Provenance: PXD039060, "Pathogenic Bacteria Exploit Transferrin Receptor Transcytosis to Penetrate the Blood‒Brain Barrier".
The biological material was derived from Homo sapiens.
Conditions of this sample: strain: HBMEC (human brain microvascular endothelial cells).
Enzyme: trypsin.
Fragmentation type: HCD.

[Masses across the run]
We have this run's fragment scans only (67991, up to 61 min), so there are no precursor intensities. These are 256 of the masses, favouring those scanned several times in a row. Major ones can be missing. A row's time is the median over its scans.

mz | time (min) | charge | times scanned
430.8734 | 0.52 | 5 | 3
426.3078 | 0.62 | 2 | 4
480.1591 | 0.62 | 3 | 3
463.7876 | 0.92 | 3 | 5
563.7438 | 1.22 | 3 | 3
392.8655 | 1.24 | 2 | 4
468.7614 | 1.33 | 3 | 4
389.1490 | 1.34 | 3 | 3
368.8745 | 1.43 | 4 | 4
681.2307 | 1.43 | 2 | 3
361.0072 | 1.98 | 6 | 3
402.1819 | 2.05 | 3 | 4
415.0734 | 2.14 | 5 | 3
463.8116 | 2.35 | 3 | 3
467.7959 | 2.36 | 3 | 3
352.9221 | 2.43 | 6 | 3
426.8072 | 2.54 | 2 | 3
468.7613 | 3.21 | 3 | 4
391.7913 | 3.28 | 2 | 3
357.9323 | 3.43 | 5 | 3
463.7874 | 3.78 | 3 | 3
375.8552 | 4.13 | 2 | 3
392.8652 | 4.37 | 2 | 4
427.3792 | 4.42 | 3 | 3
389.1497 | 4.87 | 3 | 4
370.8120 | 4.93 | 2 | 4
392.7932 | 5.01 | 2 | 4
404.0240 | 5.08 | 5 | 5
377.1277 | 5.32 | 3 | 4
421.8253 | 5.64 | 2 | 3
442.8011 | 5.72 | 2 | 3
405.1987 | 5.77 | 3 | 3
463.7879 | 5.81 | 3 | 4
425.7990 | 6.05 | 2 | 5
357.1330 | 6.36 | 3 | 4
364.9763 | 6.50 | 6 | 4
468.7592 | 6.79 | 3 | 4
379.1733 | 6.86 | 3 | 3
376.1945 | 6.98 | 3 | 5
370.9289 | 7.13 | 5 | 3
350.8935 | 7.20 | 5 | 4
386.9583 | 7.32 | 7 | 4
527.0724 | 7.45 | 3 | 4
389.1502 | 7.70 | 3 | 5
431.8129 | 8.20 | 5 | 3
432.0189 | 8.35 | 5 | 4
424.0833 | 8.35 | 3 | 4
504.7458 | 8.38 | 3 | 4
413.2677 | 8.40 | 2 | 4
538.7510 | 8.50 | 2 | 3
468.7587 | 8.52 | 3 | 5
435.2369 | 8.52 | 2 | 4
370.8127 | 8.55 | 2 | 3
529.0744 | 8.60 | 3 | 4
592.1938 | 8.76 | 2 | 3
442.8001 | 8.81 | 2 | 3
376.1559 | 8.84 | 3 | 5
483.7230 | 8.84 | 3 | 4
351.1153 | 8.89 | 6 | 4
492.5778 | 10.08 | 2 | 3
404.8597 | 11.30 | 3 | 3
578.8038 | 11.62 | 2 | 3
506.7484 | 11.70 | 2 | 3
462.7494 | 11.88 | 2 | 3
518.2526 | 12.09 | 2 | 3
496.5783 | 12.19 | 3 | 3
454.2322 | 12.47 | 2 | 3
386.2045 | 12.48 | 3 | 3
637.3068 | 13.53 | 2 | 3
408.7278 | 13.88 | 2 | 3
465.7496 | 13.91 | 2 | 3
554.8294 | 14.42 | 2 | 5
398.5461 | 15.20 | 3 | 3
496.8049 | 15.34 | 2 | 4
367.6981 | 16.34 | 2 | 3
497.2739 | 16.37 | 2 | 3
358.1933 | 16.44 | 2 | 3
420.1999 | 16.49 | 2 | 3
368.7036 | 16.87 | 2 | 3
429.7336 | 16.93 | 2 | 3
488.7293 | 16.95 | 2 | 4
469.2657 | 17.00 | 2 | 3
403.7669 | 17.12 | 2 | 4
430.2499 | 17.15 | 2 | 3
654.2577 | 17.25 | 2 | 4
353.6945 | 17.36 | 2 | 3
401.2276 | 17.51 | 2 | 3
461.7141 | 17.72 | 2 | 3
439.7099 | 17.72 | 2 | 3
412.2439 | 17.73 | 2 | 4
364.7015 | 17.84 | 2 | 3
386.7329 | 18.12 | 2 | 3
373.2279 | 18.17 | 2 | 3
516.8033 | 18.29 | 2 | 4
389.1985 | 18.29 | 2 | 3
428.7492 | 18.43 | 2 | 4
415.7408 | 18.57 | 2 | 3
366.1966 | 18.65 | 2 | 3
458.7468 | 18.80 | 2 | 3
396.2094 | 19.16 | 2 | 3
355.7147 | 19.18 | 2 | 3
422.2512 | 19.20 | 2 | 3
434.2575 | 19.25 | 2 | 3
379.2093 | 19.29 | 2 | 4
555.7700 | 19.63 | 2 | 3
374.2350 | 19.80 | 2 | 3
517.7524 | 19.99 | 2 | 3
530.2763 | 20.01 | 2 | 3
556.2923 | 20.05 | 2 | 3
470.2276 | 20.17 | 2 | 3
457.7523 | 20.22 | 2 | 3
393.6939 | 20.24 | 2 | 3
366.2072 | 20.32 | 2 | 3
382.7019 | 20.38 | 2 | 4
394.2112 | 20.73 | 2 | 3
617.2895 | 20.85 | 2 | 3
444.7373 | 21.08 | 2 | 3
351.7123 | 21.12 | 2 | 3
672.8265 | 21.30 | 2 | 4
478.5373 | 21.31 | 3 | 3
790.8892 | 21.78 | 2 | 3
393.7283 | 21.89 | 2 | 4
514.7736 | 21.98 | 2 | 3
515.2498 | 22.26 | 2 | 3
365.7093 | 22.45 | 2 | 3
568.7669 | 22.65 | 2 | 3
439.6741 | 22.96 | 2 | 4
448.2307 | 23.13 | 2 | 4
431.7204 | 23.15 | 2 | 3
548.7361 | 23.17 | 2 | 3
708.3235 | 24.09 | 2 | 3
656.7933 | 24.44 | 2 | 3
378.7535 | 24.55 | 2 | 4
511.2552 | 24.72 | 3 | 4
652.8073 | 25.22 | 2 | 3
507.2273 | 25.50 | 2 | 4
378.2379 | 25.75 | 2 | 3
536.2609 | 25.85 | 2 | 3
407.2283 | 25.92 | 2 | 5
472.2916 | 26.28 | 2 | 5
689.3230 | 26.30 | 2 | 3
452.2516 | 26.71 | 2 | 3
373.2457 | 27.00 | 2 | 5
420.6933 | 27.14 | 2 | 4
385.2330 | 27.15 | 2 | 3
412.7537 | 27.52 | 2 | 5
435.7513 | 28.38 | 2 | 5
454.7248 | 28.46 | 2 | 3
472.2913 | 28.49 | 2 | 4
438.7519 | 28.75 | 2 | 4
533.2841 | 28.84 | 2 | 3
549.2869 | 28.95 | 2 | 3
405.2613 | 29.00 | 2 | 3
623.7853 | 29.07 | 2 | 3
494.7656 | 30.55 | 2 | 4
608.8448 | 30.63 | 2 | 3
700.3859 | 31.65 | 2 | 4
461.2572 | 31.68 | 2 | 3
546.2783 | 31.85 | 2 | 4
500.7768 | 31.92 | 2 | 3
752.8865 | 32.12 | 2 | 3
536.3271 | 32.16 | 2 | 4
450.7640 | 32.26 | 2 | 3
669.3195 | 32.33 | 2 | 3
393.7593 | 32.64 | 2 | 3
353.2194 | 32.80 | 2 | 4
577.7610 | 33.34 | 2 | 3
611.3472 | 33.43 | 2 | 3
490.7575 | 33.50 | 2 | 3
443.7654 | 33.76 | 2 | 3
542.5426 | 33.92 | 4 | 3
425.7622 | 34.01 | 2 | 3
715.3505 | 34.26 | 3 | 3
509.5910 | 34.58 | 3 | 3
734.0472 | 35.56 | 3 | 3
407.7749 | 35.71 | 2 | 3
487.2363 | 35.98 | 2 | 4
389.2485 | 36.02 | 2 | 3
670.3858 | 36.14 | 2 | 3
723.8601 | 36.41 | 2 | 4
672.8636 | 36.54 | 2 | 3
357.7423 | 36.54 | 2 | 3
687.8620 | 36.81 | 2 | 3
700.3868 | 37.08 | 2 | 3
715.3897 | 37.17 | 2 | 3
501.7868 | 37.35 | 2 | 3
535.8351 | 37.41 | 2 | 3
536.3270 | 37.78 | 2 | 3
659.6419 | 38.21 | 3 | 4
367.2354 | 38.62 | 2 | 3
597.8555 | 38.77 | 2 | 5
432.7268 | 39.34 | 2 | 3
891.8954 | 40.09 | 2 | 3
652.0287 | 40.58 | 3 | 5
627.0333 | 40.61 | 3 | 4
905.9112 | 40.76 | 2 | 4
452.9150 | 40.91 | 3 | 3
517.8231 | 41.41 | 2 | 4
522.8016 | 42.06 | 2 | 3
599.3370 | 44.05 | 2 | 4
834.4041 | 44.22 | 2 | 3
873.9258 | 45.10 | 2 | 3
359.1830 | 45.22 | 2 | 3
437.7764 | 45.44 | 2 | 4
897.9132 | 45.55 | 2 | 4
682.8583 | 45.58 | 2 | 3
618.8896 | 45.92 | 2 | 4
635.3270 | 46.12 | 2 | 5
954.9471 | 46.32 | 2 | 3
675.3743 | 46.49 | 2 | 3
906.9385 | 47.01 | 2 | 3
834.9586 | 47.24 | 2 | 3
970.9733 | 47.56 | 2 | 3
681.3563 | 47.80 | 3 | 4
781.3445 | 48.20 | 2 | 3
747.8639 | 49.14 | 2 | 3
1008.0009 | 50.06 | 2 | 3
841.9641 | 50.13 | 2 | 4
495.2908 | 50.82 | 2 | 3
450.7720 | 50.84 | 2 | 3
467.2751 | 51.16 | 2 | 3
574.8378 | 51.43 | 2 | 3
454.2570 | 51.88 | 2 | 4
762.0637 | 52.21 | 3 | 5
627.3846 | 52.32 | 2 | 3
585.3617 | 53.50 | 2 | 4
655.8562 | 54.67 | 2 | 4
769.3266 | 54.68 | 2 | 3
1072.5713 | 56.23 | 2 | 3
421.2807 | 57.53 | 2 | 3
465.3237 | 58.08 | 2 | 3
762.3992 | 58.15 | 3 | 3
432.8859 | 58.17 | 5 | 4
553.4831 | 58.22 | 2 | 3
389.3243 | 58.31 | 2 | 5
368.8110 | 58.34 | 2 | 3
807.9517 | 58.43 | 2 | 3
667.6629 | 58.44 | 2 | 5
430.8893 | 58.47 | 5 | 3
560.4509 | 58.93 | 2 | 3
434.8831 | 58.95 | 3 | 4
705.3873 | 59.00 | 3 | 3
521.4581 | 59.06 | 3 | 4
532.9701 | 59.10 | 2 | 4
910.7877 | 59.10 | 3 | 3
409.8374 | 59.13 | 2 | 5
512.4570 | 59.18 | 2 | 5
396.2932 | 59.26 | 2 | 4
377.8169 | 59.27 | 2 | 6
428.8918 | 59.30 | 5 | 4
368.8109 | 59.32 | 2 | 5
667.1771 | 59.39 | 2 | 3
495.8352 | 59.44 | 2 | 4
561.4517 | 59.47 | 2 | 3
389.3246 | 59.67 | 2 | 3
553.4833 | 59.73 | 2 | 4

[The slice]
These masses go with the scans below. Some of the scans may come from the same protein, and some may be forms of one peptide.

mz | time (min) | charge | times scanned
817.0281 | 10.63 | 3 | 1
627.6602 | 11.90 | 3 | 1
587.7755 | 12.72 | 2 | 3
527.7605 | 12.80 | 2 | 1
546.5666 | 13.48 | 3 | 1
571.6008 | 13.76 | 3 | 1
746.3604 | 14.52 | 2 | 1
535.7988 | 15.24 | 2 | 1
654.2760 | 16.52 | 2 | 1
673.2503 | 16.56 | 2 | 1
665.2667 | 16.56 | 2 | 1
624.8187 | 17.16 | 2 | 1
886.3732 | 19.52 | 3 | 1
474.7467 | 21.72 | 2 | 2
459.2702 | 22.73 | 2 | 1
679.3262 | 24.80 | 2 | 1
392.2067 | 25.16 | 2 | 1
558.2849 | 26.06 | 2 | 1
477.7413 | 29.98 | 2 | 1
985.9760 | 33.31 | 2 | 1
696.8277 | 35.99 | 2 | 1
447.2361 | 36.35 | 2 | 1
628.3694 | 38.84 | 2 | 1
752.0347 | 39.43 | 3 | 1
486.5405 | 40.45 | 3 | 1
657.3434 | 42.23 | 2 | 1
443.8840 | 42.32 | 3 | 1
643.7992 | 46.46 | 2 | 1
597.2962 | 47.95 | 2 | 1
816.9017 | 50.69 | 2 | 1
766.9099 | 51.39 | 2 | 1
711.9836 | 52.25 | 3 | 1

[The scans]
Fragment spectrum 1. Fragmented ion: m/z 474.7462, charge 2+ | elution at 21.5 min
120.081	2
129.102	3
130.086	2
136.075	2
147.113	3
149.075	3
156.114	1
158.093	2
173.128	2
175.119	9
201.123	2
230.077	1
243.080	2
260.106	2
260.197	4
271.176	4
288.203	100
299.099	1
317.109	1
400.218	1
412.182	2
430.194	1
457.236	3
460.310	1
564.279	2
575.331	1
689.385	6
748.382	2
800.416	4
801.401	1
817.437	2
Best match: MQNDSILK (very strong, 99%)
From: Torsin-1A-interacting protein 1 (TOR1AIP1, Q5JTV8)
Fragment annotation: 147.113 (y1); 260.197 (y2); 460.310 (y4); 575.331 (y5); 689.385 (y6); 817.437 (y7); 260.106 (b2); 129.102 (y1-H2O); 130.086 (y1-NH3); 800.416 (y7-NH3); 400.218 (y7-H2O++); 243.080 (b2-NH3)

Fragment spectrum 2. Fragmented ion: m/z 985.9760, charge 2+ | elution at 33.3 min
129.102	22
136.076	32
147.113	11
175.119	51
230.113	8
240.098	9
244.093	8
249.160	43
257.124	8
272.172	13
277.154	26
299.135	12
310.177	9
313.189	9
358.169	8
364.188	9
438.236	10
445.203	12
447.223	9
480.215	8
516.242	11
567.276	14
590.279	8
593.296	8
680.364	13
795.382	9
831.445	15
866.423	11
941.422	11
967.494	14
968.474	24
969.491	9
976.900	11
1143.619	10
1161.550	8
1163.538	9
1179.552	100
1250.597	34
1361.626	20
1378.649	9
Best match: YISTQQAPSEADLEQYK (very strong, 99%)
From: Sec1 family domain-containing protein 1 (SCFD1, Q8WVM8)
Fragment annotation: 147.113 (y1); 310.177 (y2); 438.236 (y3); 567.276 (y4); 680.364 (y5); 795.382 (y6); 866.423 (y7); 1179.552 (y10); 590.279 (y10++); 1250.597 (y11); 1378.649 (y12); 277.154 (b2); 364.188 (b3); 593.296 (b5); 129.102 (y1-H2O); 1161.550 (y10-H2O); 1361.626 (y12-NH3); 447.223 (b4-H2O); 249.160 (a2); 230.113 (internal TQ); 257.124 (internal QQ); 358.169 (internal TQQ); 445.203 (internal STQQ); 136.076 (Y immonium)

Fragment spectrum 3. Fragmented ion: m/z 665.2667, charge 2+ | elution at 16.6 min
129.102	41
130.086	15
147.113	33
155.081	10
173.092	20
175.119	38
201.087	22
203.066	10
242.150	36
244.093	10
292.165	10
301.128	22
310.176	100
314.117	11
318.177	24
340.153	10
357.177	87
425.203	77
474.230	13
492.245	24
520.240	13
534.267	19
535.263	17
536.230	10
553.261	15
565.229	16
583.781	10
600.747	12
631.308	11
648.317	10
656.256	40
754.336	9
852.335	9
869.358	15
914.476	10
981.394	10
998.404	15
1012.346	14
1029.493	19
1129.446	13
Best match: EAMEDGEIDGNK and a sodium ion in place of a proton (+21.982 Da), position not fixed by the fragments (strong, 90%)
From: Nucleolin (NCL, P19338)
Fragment annotation: 147.113 (y1); 318.177 (y3); 869.358 (y8); 998.404 (y9); 1129.446 (y10); 565.229 (y10++); 600.747 (y11++); 201.087 (b2); 1012.346 (b9); 129.102 (y1-H2O); 130.086 (y1-NH3); 852.335 (y8-NH3); 314.117 (b3-H2O); 173.092 (a2); 656.256 (p-H2O++)

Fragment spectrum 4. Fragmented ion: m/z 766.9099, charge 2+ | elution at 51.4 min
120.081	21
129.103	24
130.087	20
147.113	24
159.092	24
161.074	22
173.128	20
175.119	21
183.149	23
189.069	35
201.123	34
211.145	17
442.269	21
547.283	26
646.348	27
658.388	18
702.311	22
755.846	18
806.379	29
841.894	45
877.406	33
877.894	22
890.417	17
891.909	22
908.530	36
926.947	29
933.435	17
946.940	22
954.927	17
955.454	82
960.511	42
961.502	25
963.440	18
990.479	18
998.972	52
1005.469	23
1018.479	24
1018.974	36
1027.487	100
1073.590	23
Best match: GMLSAITNVVQNTGK (strong, 90%)
From: Protein NOXP20 (FAM114A1, Q8IWE2)
Fragment annotation: 147.113 (y1); 547.283 (y5); 646.348 (y6); 960.511 (y9); 1073.590 (y10); 189.069 (b2); 129.103 (y1-H2O); 130.087 (y1-NH3); 161.074 (a2)

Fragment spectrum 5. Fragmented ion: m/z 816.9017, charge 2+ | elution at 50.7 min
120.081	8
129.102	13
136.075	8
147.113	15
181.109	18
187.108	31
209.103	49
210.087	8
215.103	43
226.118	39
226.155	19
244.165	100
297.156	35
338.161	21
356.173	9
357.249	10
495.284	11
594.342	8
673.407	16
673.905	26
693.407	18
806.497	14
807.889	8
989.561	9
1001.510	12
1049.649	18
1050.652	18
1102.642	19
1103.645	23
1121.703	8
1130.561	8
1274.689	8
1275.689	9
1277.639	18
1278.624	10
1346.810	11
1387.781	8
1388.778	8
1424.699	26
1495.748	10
Best match: HAFFEGLNWENIR (strong, 90%)
From: Serine/threonine-protein kinase MRCK beta (CDC42BPB, Q9Y5S2)
Fragment annotation: 1001.510 (y8); 1130.561 (y9); 1277.639 (y10); 1424.699 (y11); 1495.748 (y12); 209.103 (b2); 356.173 (b3); 338.161 (b3-H2O); 181.109 (a2); 807.889 (p-H2O++); 120.081 (F immonium)

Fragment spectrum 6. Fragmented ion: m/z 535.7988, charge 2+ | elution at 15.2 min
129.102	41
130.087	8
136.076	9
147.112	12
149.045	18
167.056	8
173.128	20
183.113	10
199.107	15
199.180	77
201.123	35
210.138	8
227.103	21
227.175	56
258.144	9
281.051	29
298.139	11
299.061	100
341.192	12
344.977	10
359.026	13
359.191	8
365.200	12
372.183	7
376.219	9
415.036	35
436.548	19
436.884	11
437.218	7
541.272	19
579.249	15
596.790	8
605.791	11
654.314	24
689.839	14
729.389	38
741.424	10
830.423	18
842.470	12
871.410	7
Best match: EVTSTVLHGK (strong, 90%)
From: Microtubule-actin cross-linking factor 1, isoforms 6/7 (MACF1, O94854)
Fragment annotation: 147.112 (y1); 341.192 (y3); 741.424 (y7); 842.470 (y8); 129.102 (y1-H2O); 130.087 (y1-NH3); 201.123 (a2)

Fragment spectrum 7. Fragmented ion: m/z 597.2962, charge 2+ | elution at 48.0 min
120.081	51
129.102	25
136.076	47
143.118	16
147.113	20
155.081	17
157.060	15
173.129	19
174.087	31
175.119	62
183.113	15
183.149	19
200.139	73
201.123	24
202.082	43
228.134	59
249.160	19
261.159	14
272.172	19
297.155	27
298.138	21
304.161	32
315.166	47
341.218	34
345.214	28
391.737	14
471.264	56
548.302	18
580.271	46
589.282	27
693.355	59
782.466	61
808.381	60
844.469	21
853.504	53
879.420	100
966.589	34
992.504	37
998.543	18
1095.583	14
Best match: NSLADIFEER (very strong, 99%)
From: Microtubule-actin cross-linking factor 1, isoforms 6/7 (MACF1, O94854)
Fragment annotation: 175.119 (y1); 304.161 (y2); 580.271 (y4); 693.355 (y5); 808.381 (y6); 879.420 (y7); 992.504 (y8); 202.082 (b2); 315.166 (b3); 297.155 (b3-H2O); 298.138 (b3-NH3); 174.087 (a2); 173.129 (internal SL-CO); 183.113 (internal SL-H2O); 201.123 (internal SL); 261.159 (internal IF); 120.081 (F immonium)

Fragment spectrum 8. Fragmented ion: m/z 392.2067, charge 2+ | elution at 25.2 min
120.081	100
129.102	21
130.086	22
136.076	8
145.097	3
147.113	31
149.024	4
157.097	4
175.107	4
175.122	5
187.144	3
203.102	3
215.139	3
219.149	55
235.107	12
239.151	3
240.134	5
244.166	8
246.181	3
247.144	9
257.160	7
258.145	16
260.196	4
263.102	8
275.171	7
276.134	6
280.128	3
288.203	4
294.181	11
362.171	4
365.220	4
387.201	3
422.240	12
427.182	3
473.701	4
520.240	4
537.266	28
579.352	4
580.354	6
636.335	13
Best match: FVGFDAK (moderate, 80%)
From: Cullin-4B (CUL4B, Q13620), if the peptide is right
Fragment annotation: 147.113 (y1); 537.266 (y5); 636.335 (y6); 247.144 (b2); 129.102 (y1-H2O); 130.086 (y1-NH3); 520.240 (y5-NH3); 219.149 (a2); 157.097 (internal VG); 235.107 (internal FD-CO); 263.102 (internal FD); 120.081 (F immonium)

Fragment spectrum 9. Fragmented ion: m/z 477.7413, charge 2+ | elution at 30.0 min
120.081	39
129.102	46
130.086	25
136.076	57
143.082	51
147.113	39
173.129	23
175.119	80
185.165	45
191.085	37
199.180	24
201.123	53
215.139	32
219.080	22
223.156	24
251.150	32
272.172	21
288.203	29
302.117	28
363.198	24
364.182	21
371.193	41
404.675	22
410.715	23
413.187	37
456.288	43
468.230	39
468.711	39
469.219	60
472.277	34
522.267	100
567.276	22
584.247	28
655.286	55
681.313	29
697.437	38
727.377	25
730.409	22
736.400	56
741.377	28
Best match: SMTLPSYR (weak, 45%)
From: Rab11 family-interacting protein 1 (RAB11FIP1, Q6WKZ4), if the peptide is right
Fragment annotation: 175.119 (y1); 522.267 (y4); 736.400 (y6); 219.080 (b2); 302.117 (b3-H2O); 191.085 (a2); 469.219 (p-NH3++); 136.076 (Y immonium)

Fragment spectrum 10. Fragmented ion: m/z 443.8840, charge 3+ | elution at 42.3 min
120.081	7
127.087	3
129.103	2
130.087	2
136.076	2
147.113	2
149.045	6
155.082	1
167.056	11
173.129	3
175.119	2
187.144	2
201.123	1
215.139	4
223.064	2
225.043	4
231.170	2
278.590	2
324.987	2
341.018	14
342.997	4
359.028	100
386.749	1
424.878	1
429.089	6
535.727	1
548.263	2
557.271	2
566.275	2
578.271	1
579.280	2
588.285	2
Best match: none found

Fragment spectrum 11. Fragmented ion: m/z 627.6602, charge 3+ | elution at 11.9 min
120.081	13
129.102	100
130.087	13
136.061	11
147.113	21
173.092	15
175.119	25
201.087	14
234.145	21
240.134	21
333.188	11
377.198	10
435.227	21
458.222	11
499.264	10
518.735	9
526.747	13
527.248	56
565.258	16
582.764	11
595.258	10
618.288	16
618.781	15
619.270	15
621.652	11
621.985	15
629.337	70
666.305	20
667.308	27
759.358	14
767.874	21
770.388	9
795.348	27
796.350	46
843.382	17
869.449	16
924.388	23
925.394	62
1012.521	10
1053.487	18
Best match: QGGR[Methyl]GAGATLEHQQEISK (very weak, 35%)
From: Serine/threonine-protein kinase MRCK beta (CDC42BPB, Q9Y5S2), if the peptide is right
Fragment annotation: 147.113 (y1); 234.145 (y2); 869.449 (y7); 435.227 (y7++); 770.388 (b9); 1012.521 (b11); 767.874 (b15++); 129.102 (y1-H2O); 130.087 (y1-NH3); 759.358 (b15-NH3++); 621.652 (p-H2O+++); 621.985 (p-NH3+++)

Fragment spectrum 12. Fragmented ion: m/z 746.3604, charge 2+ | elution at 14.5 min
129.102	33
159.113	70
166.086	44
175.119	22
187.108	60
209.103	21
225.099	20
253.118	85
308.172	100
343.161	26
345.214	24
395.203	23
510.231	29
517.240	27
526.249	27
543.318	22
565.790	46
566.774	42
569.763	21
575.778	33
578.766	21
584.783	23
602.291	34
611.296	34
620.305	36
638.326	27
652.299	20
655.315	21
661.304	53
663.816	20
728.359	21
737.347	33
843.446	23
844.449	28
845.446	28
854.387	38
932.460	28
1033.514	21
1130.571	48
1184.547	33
Best match: VAHSDKPGSTSTASF (very strong, 99%)
From: Vesicle-associated membrane protein-associated protein A (VAPA, Q9P0L0)
Fragment annotation: 166.086 (y1); 253.118 (y2); 854.387 (y9); 1184.547 (y12); 661.304 (y13++); 308.172 (b3); 395.203 (b4); 510.231 (b5); 638.326 (b6); 584.783 (b12++); 620.305 (b13++); 663.816 (b14++); 652.299 (y13-H2O++); 575.778 (b12-H2O++); 611.296 (b13-H2O++); 737.347 (p-H2O++); 209.103 (internal AH); 225.099 (internal HS); 343.161 (internal PGST)

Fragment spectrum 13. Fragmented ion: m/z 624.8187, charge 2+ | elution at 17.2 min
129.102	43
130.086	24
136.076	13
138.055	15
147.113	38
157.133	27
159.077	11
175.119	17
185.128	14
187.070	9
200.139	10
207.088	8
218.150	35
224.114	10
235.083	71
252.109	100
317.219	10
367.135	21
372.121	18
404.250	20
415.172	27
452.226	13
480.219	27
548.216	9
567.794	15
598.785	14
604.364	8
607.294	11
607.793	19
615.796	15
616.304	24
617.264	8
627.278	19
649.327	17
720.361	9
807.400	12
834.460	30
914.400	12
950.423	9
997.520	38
Best match: NHYTESISVAK (very strong, 99%)
From: Sialidase-1 (NEU1, Q99519)
Fragment annotation: 147.113 (y1); 218.150 (y2); 317.219 (y3); 404.250 (y4); 604.364 (y6); 834.460 (y8); 997.520 (y9); 567.794 (y10++); 252.109 (b2); 415.172 (b3); 129.102 (y1-H2O); 130.086 (y1-NH3); 200.139 (y2-H2O); 235.083 (b2-NH3); 914.400 (b8-H2O); 224.114 (a2); 616.304 (p-NH3++); 136.076 (Y immonium)

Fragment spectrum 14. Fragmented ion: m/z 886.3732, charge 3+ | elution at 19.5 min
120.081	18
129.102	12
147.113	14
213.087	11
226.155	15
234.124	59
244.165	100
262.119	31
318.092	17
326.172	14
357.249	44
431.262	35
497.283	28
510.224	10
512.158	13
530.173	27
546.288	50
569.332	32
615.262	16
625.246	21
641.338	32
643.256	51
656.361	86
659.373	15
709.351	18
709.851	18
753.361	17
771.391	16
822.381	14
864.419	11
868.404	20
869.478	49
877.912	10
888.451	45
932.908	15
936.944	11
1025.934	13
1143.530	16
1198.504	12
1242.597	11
Best match: NFSEEGETEEDDQDSSHSSVTTVK (weak, 60%)
From: Torsin-1A-interacting protein 1 (TOR1AIP1, Q5JTV8), if the peptide is right
Fragment annotation: 147.113 (y1); 932.908 (y17++); 1025.934 (y19++); 1198.504 (y22++); 262.119 (b2); 129.102 (y1-H2O); 234.124 (a2); 120.081 (F immonium)

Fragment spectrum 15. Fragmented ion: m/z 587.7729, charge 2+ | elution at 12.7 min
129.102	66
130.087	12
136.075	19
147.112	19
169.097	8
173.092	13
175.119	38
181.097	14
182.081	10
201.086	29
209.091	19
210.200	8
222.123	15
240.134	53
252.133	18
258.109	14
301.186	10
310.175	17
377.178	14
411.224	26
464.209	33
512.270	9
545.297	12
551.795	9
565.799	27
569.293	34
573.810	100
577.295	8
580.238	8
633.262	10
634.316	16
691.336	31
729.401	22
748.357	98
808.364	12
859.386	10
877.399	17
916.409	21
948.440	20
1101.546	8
Best match: EPAEGGGLSSDR (very strong, 99%)
From: Rab11 family-interacting protein 1 (RAB11FIP1, Q6WKZ4)
Fragment annotation: 175.119 (y1); 377.178 (y3); 464.209 (y4); 577.295 (y5); 634.316 (y6); 691.336 (y7); 748.357 (y8); 877.399 (y9); 948.440 (y10); 859.386 (y9-H2O); 209.091 (b2-H2O); 580.238 (b7-H2O); 258.109 (internal AEG)

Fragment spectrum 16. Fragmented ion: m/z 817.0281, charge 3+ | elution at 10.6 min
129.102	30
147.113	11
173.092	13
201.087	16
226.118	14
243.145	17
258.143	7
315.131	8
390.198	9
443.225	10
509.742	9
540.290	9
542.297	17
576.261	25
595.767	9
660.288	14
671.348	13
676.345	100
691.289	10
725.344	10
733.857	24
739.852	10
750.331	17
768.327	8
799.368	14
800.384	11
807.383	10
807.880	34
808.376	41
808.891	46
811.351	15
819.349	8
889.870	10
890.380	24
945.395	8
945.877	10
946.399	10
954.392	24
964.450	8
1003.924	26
Best match: AENKVENETDEGDKAQDGENEK (very strong, 99%)
From: SWI/SNF complex subunit SMARCC1 (SMARCC1, Q92922)
Fragment annotation: 147.113 (y1); 390.198 (y3); 576.261 (y5); 691.289 (y6); 819.349 (y7); 890.380 (y8); 509.742 (y9++); 595.767 (y11++); 660.288 (y12++); 768.327 (y14++); 889.870 (y16++); 954.392 (y17++); 1003.924 (y18++); 750.331 (y20+++); 201.087 (b2); 315.131 (b3); 443.225 (b4); 542.297 (b5); 129.102 (y1-H2O); 258.143 (y2-H2O); 945.877 (y17-NH3++); 173.092 (a2); 811.351 (p-NH3+++); 243.145 (internal NK)

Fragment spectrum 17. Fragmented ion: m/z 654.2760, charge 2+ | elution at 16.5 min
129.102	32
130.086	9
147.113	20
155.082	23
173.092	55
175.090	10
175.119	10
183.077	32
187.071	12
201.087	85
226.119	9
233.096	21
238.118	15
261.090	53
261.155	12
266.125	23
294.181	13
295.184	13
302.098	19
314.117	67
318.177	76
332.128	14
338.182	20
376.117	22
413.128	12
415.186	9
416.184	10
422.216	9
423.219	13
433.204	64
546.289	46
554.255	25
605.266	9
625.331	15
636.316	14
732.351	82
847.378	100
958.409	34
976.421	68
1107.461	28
Against scan 3, the neutral mass is about 21.98 Da lighter. Shared peaks include that scan's b2, y1 and y3. Shifted by that mass: that scan's y8 to 847.378, y9 to 976.421, y10 to 1107.461.
Best match: EAMEDGEIDGNK (very strong, 99%)
From: Nucleolin (NCL, P19338)
Fragment annotation: 147.113 (y1); 261.155 (y2); 318.177 (y3); 433.204 (y4); 546.289 (y5); 732.351 (y7); 847.378 (y8); 976.421 (y9); 1107.461 (y10); 201.087 (b2); 332.128 (b3); 129.102 (y1-H2O); 130.086 (y1-NH3); 958.409 (y9-H2O); 183.077 (b2-H2O); 314.117 (b3-H2O); 173.092 (a2); 187.071 (internal GE); 233.096 (internal ME-CO); 261.090 (internal ME); 302.098 (internal EDG); 376.117 (internal MED)

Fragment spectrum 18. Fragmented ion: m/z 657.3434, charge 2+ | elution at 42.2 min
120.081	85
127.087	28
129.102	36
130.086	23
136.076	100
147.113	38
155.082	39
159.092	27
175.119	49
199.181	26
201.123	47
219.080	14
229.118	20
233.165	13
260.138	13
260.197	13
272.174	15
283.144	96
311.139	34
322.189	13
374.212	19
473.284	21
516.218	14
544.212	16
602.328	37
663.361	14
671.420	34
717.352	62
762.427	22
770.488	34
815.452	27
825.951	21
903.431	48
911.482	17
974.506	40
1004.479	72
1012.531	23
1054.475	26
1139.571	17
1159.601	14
Best match: GPFTDVVTTNLK with a sodium ion in place of a proton (+21.982 Da); the site is not settled (weak, 40%)
From: Vesicle-associated membrane protein-associated protein A (VAPA, Q9P0L0) (or a close relative), if the peptide is right
Fragment annotation: 147.113 (y1); 260.197 (y2); 911.482 (y8); 1012.531 (y9); 1159.601 (y10); 155.082 (b2); 1054.475 (b10); 129.102 (y1-H2O); 130.086 (y1-NH3); 127.087 (a2); 120.081 (F immonium)

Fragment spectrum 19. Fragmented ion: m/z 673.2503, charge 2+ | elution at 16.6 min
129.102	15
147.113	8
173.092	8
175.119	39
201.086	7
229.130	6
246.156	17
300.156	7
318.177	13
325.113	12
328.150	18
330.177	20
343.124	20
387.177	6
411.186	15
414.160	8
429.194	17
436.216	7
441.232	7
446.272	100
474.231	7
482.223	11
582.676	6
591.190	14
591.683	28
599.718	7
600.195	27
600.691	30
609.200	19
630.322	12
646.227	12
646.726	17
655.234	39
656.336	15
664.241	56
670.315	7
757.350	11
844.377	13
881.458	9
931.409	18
Best match: unidentified

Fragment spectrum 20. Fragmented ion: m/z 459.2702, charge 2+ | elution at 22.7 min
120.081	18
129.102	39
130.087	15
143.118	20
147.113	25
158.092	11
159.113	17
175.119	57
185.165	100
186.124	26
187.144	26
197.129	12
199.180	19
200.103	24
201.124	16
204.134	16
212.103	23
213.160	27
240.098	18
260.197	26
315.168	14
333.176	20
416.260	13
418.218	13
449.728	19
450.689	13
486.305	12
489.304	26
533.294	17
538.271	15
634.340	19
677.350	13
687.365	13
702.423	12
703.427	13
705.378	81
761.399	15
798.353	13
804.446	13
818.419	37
Best match: LVATSLEGK (very strong, 99%)
From: Dynein axonemal assembly factor 10 (DNAAF10, Q96MX6)
Fragment annotation: 147.113 (y1); 204.134 (y2); 333.176 (y3); 533.294 (y5); 634.340 (y6); 705.378 (y7); 804.446 (y8); 213.160 (b2); 129.102 (y1-H2O); 130.087 (y1-NH3); 186.124 (y2-H2O); 315.168 (y3-H2O); 687.365 (y7-H2O); 185.165 (a2)

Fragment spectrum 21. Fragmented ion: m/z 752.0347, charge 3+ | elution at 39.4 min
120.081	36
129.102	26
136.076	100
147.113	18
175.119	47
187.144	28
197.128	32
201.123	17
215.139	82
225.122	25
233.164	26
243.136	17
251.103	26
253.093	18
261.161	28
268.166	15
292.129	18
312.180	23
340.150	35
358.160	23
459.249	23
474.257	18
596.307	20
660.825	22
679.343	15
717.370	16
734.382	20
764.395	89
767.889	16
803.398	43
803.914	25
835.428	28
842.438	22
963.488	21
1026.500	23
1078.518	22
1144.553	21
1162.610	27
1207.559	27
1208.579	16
Best match: ELDYQATLLEDQAPAHFHR (very strong, 99%)
From: Microtubule-actin cross-linking factor 1, isoforms 6/7 (MACF1, O94854)
Fragment annotation: 175.119 (y1); 312.180 (y2); 459.249 (y3); 596.307 (y4); 764.395 (y6); 835.428 (y7); 963.488 (y8); 1078.518 (y9); 1207.559 (y10); 660.825 (y11++); 717.370 (y12++); 767.889 (y13++); 803.398 (y14++); 243.136 (b2); 358.160 (b3); 225.122 (b2-H2O); 340.150 (b3-H2O); 215.139 (a2); 292.129 (internal YQ); 120.081 (F immonium); 136.076 (Y immonium)

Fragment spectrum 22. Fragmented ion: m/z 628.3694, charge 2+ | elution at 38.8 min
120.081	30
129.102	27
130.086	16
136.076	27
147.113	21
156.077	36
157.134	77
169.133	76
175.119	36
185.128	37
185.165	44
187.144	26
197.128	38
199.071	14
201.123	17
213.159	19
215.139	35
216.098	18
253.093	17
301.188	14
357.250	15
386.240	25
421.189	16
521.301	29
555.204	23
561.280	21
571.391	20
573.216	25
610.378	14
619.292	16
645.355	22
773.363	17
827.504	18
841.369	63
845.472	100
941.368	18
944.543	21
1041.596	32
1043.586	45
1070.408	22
Best match: LTPVSLSNSPIK (very strong, 99%)
From: Transcriptional regulator ATRX (ATRX, P46100)
Fragment annotation: 147.113 (y1); 357.250 (y3); 645.355 (y6); 845.472 (y8); 944.543 (y9); 1041.596 (y10); 521.301 (y10++); 215.139 (b2); 129.102 (y1-H2O); 130.086 (y1-NH3); 197.128 (b2-H2O); 187.144 (a2)

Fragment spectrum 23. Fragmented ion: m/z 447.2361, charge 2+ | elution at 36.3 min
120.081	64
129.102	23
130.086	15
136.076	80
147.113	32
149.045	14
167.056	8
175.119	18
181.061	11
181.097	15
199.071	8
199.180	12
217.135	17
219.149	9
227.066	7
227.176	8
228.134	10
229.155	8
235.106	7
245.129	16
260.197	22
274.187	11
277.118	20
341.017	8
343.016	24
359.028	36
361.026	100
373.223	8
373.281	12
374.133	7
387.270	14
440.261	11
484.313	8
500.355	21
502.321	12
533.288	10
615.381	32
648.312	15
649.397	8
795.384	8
Best match: EDFEILK (weak, 50%); or EDFEIIK (weak, 50%)
Leucine and isoleucine cannot be told apart here.
From: Serine/threonine-protein kinase MRCK beta (CDC42BPB, Q9Y5S2) (or a close relative)
Fragment annotation for the first candidate: 147.113 (y1); 260.197 (y2); 373.281 (y3); 502.321 (y4); 649.397 (y5); 129.102 (y1-H2O); 130.086 (y1-NH3); 484.313 (y4-H2O); 227.066 (b2-H2O); 374.133 (b3-H2O); 120.081 (F immonium)

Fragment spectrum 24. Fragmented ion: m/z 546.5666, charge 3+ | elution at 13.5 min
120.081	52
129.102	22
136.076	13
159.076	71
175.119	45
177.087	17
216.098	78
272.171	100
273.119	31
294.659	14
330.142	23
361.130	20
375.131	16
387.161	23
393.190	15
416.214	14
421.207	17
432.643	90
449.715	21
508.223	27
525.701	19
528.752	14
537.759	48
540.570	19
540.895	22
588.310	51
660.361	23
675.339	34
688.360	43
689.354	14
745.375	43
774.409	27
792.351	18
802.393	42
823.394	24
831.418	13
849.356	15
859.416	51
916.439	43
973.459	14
Best match: DSSGQHVDVSPTSQR, carrying a calcium ion in place of two protons (+37.947 Da) at an undetermined site (weak, 40%)
From: Aconitate hydratase, mitochondrial (ACO2, Q99798), if the peptide is right
Fragment annotation: 175.119 (y1); 588.310 (y5); 294.659 (y5++); 675.339 (y6); 774.409 (y7); 375.131 (b7++); 432.643 (b8++); 540.895 (p-NH3+++); 273.119 (internal SGQ)

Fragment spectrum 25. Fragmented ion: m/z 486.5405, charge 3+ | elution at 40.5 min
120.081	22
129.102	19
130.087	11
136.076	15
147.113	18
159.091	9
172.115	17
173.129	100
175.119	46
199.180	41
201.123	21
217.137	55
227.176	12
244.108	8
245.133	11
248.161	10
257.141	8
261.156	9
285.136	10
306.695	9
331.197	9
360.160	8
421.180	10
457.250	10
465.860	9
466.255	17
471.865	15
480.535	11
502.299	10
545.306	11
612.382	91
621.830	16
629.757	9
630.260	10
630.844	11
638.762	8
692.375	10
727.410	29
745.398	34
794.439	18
Best match: no peptide assigned

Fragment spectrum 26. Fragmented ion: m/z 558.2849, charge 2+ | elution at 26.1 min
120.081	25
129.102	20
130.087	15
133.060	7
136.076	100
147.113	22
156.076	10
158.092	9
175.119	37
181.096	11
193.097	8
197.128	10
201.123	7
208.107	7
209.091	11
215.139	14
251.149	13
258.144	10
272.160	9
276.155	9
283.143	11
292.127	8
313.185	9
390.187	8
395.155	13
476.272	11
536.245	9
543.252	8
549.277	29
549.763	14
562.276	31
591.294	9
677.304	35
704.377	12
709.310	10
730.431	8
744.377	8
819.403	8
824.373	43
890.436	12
Best match: QPADLDSLEK (very strong, 99%)
From: Microtubule-actin cross-linking factor 1, isoforms 6/7 (MACF1, O94854)
Fragment annotation: 147.113 (y1); 276.155 (y2); 476.272 (y4); 591.294 (y5); 704.377 (y6); 819.403 (y7); 890.436 (y8); 129.102 (y1-H2O); 130.087 (y1-NH3); 258.144 (y2-H2O); 208.107 (b2-H2O); 209.091 (b2-NH3); 395.155 (b4-NH3); 709.310 (b7-H2O); 549.277 (p-H2O++); 549.763 (p-NH3++)

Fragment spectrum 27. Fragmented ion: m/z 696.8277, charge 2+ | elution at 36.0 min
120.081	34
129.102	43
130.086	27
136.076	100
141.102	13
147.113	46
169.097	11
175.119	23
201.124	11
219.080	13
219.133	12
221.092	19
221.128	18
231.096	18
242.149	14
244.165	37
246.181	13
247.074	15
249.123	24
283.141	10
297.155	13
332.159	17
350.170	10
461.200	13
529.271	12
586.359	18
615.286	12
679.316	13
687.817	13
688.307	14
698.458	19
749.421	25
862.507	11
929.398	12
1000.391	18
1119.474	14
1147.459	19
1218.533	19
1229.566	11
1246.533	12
Best match: YGDSGEQIAGFVK with a sodium ion in place of a proton (+21.982 Da) (unlocalised) (strong, 90%)
From: Lysosomal protective protein (CTSA, P10619)
Fragment annotation: 147.113 (y1); 246.181 (y2); 529.271 (y10++); 1229.566 (y12); 615.286 (y12++); 221.092 (b2); 1000.391 (b10); 1147.459 (b11); 1246.533 (b12); 129.102 (y1-H2O); 130.086 (y1-NH3); 1119.474 (a11); 1218.533 (a12); 687.817 (p-H2O++); 688.307 (p-NH3++); 242.149 (internal QI); 120.081 (F immonium); 136.076 (Y immonium)

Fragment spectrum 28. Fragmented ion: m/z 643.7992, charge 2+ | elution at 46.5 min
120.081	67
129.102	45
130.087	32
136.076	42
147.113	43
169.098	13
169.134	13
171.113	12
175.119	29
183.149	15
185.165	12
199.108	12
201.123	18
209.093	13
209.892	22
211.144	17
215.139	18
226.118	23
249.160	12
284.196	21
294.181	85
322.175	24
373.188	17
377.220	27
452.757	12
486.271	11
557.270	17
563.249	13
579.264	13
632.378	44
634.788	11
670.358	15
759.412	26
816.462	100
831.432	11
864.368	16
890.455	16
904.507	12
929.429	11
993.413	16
Best match: EDIANLADEFK + a sodium ion in place of a proton (+21.982 Da) (site open) (very weak, 35%)
From: Aconitate hydratase, mitochondrial (ACO2, Q99798), if the peptide is right
Fragment annotation: 147.113 (y1); 294.181 (y2); 929.429 (y8); 864.368 (b8); 993.413 (b9); 129.102 (y1-H2O); 130.087 (y1-NH3); 634.788 (p-H2O++); 120.081 (F immonium)

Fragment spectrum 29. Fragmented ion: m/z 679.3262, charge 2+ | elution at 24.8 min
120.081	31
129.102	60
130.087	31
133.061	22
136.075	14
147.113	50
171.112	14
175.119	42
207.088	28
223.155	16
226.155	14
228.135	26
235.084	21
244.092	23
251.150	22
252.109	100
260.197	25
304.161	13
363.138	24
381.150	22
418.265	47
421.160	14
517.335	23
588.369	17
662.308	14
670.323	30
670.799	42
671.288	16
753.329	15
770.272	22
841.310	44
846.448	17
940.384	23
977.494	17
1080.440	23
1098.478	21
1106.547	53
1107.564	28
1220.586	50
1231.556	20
Best match: HNEMEEAVGTIK (very strong, 99%)
From: Serine/threonine-protein kinase MRCK beta (CDC42BPB, Q9Y5S2)
Fragment annotation: 147.113 (y1); 260.197 (y2); 418.265 (y4); 517.335 (y5); 588.369 (y6); 846.448 (y8); 977.494 (y9); 1106.547 (y10); 1220.586 (y11); 252.109 (b2); 381.150 (b3); 770.272 (b6); 841.310 (b7); 421.160 (b7++); 940.384 (b8); 129.102 (y1-H2O); 130.087 (y1-NH3); 235.084 (b2-NH3); 363.138 (b3-H2O); 1080.440 (b10-H2O); 670.323 (p-H2O++); 670.799 (p-NH3++); 171.112 (internal AV); 228.135 (internal AVG); 244.092 (internal NE)

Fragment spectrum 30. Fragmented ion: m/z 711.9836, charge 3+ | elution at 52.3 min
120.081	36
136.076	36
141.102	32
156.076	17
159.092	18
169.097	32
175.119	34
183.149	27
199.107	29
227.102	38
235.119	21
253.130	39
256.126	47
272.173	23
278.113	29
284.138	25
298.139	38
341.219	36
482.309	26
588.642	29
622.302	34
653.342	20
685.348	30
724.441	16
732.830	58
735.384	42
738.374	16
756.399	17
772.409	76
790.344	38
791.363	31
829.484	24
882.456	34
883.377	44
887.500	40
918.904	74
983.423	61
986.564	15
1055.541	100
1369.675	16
Best match: none found

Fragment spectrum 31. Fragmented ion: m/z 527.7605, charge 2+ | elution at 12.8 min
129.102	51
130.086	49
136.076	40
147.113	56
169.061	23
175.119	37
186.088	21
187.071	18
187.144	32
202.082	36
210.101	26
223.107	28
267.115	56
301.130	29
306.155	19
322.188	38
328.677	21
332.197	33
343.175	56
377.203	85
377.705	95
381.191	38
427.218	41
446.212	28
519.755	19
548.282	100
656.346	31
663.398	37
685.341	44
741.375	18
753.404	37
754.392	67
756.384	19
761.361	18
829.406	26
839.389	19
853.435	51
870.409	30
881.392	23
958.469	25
Best match: SNPAHPEFR (very strong, 99%)
From: Sialidase-1 (NEU1, Q99519)
Fragment annotation: 175.119 (y1); 322.188 (y2); 548.282 (y4); 685.341 (y5); 343.175 (y5++); 756.384 (y6); 853.435 (y7); 427.218 (y7++); 202.082 (b2); 306.155 (internal PAH)

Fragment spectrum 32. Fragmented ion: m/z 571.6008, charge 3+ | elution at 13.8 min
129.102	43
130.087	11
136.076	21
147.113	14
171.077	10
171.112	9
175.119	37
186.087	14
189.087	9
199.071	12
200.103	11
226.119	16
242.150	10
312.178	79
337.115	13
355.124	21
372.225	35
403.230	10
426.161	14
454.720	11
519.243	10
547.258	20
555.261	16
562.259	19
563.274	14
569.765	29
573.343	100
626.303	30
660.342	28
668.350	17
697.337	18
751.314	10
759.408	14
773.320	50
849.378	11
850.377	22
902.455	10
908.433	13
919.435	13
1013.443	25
Best match: ESSSALTESSGHLDHR (strong, 90%)
From: Microtubule-actin cross-linking factor 1, isoforms 6/7 (MACF1, O94854)
Fragment annotation: 175.119 (y1); 312.178 (y2); 908.433 (y8); 454.720 (y8++); 519.243 (y9++); 569.765 (y10++); 626.303 (y11++); 199.071 (b2-H2O); 189.087 (a2)

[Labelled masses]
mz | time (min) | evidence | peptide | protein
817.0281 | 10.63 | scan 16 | AENKVENETDEGDKAQDGENEK | SMARCC1
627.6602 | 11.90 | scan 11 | QGGR[Methyl]GAGATLEHQQEISK (only a guess) | CDC42BPB, if the peptide is right
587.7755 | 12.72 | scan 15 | EPAEGGGLSSDR | RAB11FIP1
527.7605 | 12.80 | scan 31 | SNPAHPEFR | NEU1
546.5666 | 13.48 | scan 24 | DSSGQHVDVSPTSQR with a calcium ion in place of two protons (+37.947 Da) (unlocalised) (only a guess) | ACO2, if the peptide is right
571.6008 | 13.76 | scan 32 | ESSSALTESSGHLDHR | MACF1
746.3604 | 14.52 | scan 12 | VAHSDKPGSTSTASF | VAPA
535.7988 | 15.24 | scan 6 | EVTSTVLHGK | MACF1
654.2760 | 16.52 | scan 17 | EAMEDGEIDGNK | NCL
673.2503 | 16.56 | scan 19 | no label | -
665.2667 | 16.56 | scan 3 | EAMEDGEIDGNK + a sodium ion in place of a proton (+21.982 Da) (site open) | NCL
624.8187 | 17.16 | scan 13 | NHYTESISVAK | NEU1
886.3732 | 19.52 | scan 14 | NFSEEGETEEDDQDSSHSSVTTVK (uncertain) | TOR1AIP1, if the peptide is right
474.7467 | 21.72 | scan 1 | MQNDSILK | TOR1AIP1
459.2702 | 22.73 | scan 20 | LVATSLEGK | DNAAF10
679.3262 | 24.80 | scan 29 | HNEMEEAVGTIK | CDC42BPB
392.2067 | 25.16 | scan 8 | FVGFDAK (uncertain) | CUL4B, if the peptide is right
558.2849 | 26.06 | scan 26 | QPADLDSLEK | MACF1
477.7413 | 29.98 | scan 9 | SMTLPSYR (only a guess) | RAB11FIP1, if the peptide is right
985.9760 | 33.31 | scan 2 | YISTQQAPSEADLEQYK | SCFD1
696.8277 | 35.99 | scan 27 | YGDSGEQIAGFVK plus a sodium ion in place of a proton (+21.982 Da), site not determined | CTSA
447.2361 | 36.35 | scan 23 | EDFEILK (I or L uncertain) | CDC42BPB (or a close relative)
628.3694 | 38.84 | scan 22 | LTPVSLSNSPIK | ATRX
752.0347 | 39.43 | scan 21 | ELDYQATLLEDQAPAHFHR | MACF1
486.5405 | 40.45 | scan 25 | no label | -
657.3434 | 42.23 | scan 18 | GPFTDVVTTNLK and a sodium ion in place of a proton (+21.982 Da), position not fixed by the fragments (only a guess) | VAPA (or a close relative), if the peptide is right
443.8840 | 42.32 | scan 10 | no label | -
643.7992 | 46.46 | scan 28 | EDIANLADEFK, carrying a sodium ion in place of a proton (+21.982 Da) at an undetermined site (only a guess) | ACO2, if the peptide is right
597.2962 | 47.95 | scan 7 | NSLADIFEER | MACF1
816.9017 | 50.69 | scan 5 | HAFFEGLNWENIR | CDC42BPB
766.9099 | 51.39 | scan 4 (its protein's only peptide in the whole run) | GMLSAITNVVQNTGK | FAM114A1 (rests on one peptide)
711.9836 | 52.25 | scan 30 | no label | -

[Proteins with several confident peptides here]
- Scans 5, 23 and 29: 3 peptides of Serine/threonine-protein kinase MRCK beta (CDC42BPB, Q9Y5S2). These scans cover residues 74-80, 339-351 and 748-759 of its 1711 residues. 1 of the peptides could also come from a close relative. Scan 11 may belong here too.
- Scans 6, 7, 21, 26 and 32: 5 peptides of Microtubule-actin cross-linking factor 1, isoforms 6/7 (MACF1, O94854). These scans cover residues 170-185, 355-364, 588-597, 723-741 and 1382-1391 of its 3515 residues.
- Scans 13 and 31: 2 peptides of Sialidase-1 (NEU1, Q99519). These scans cover residues 333-341 and 398-408 of its 415 residues.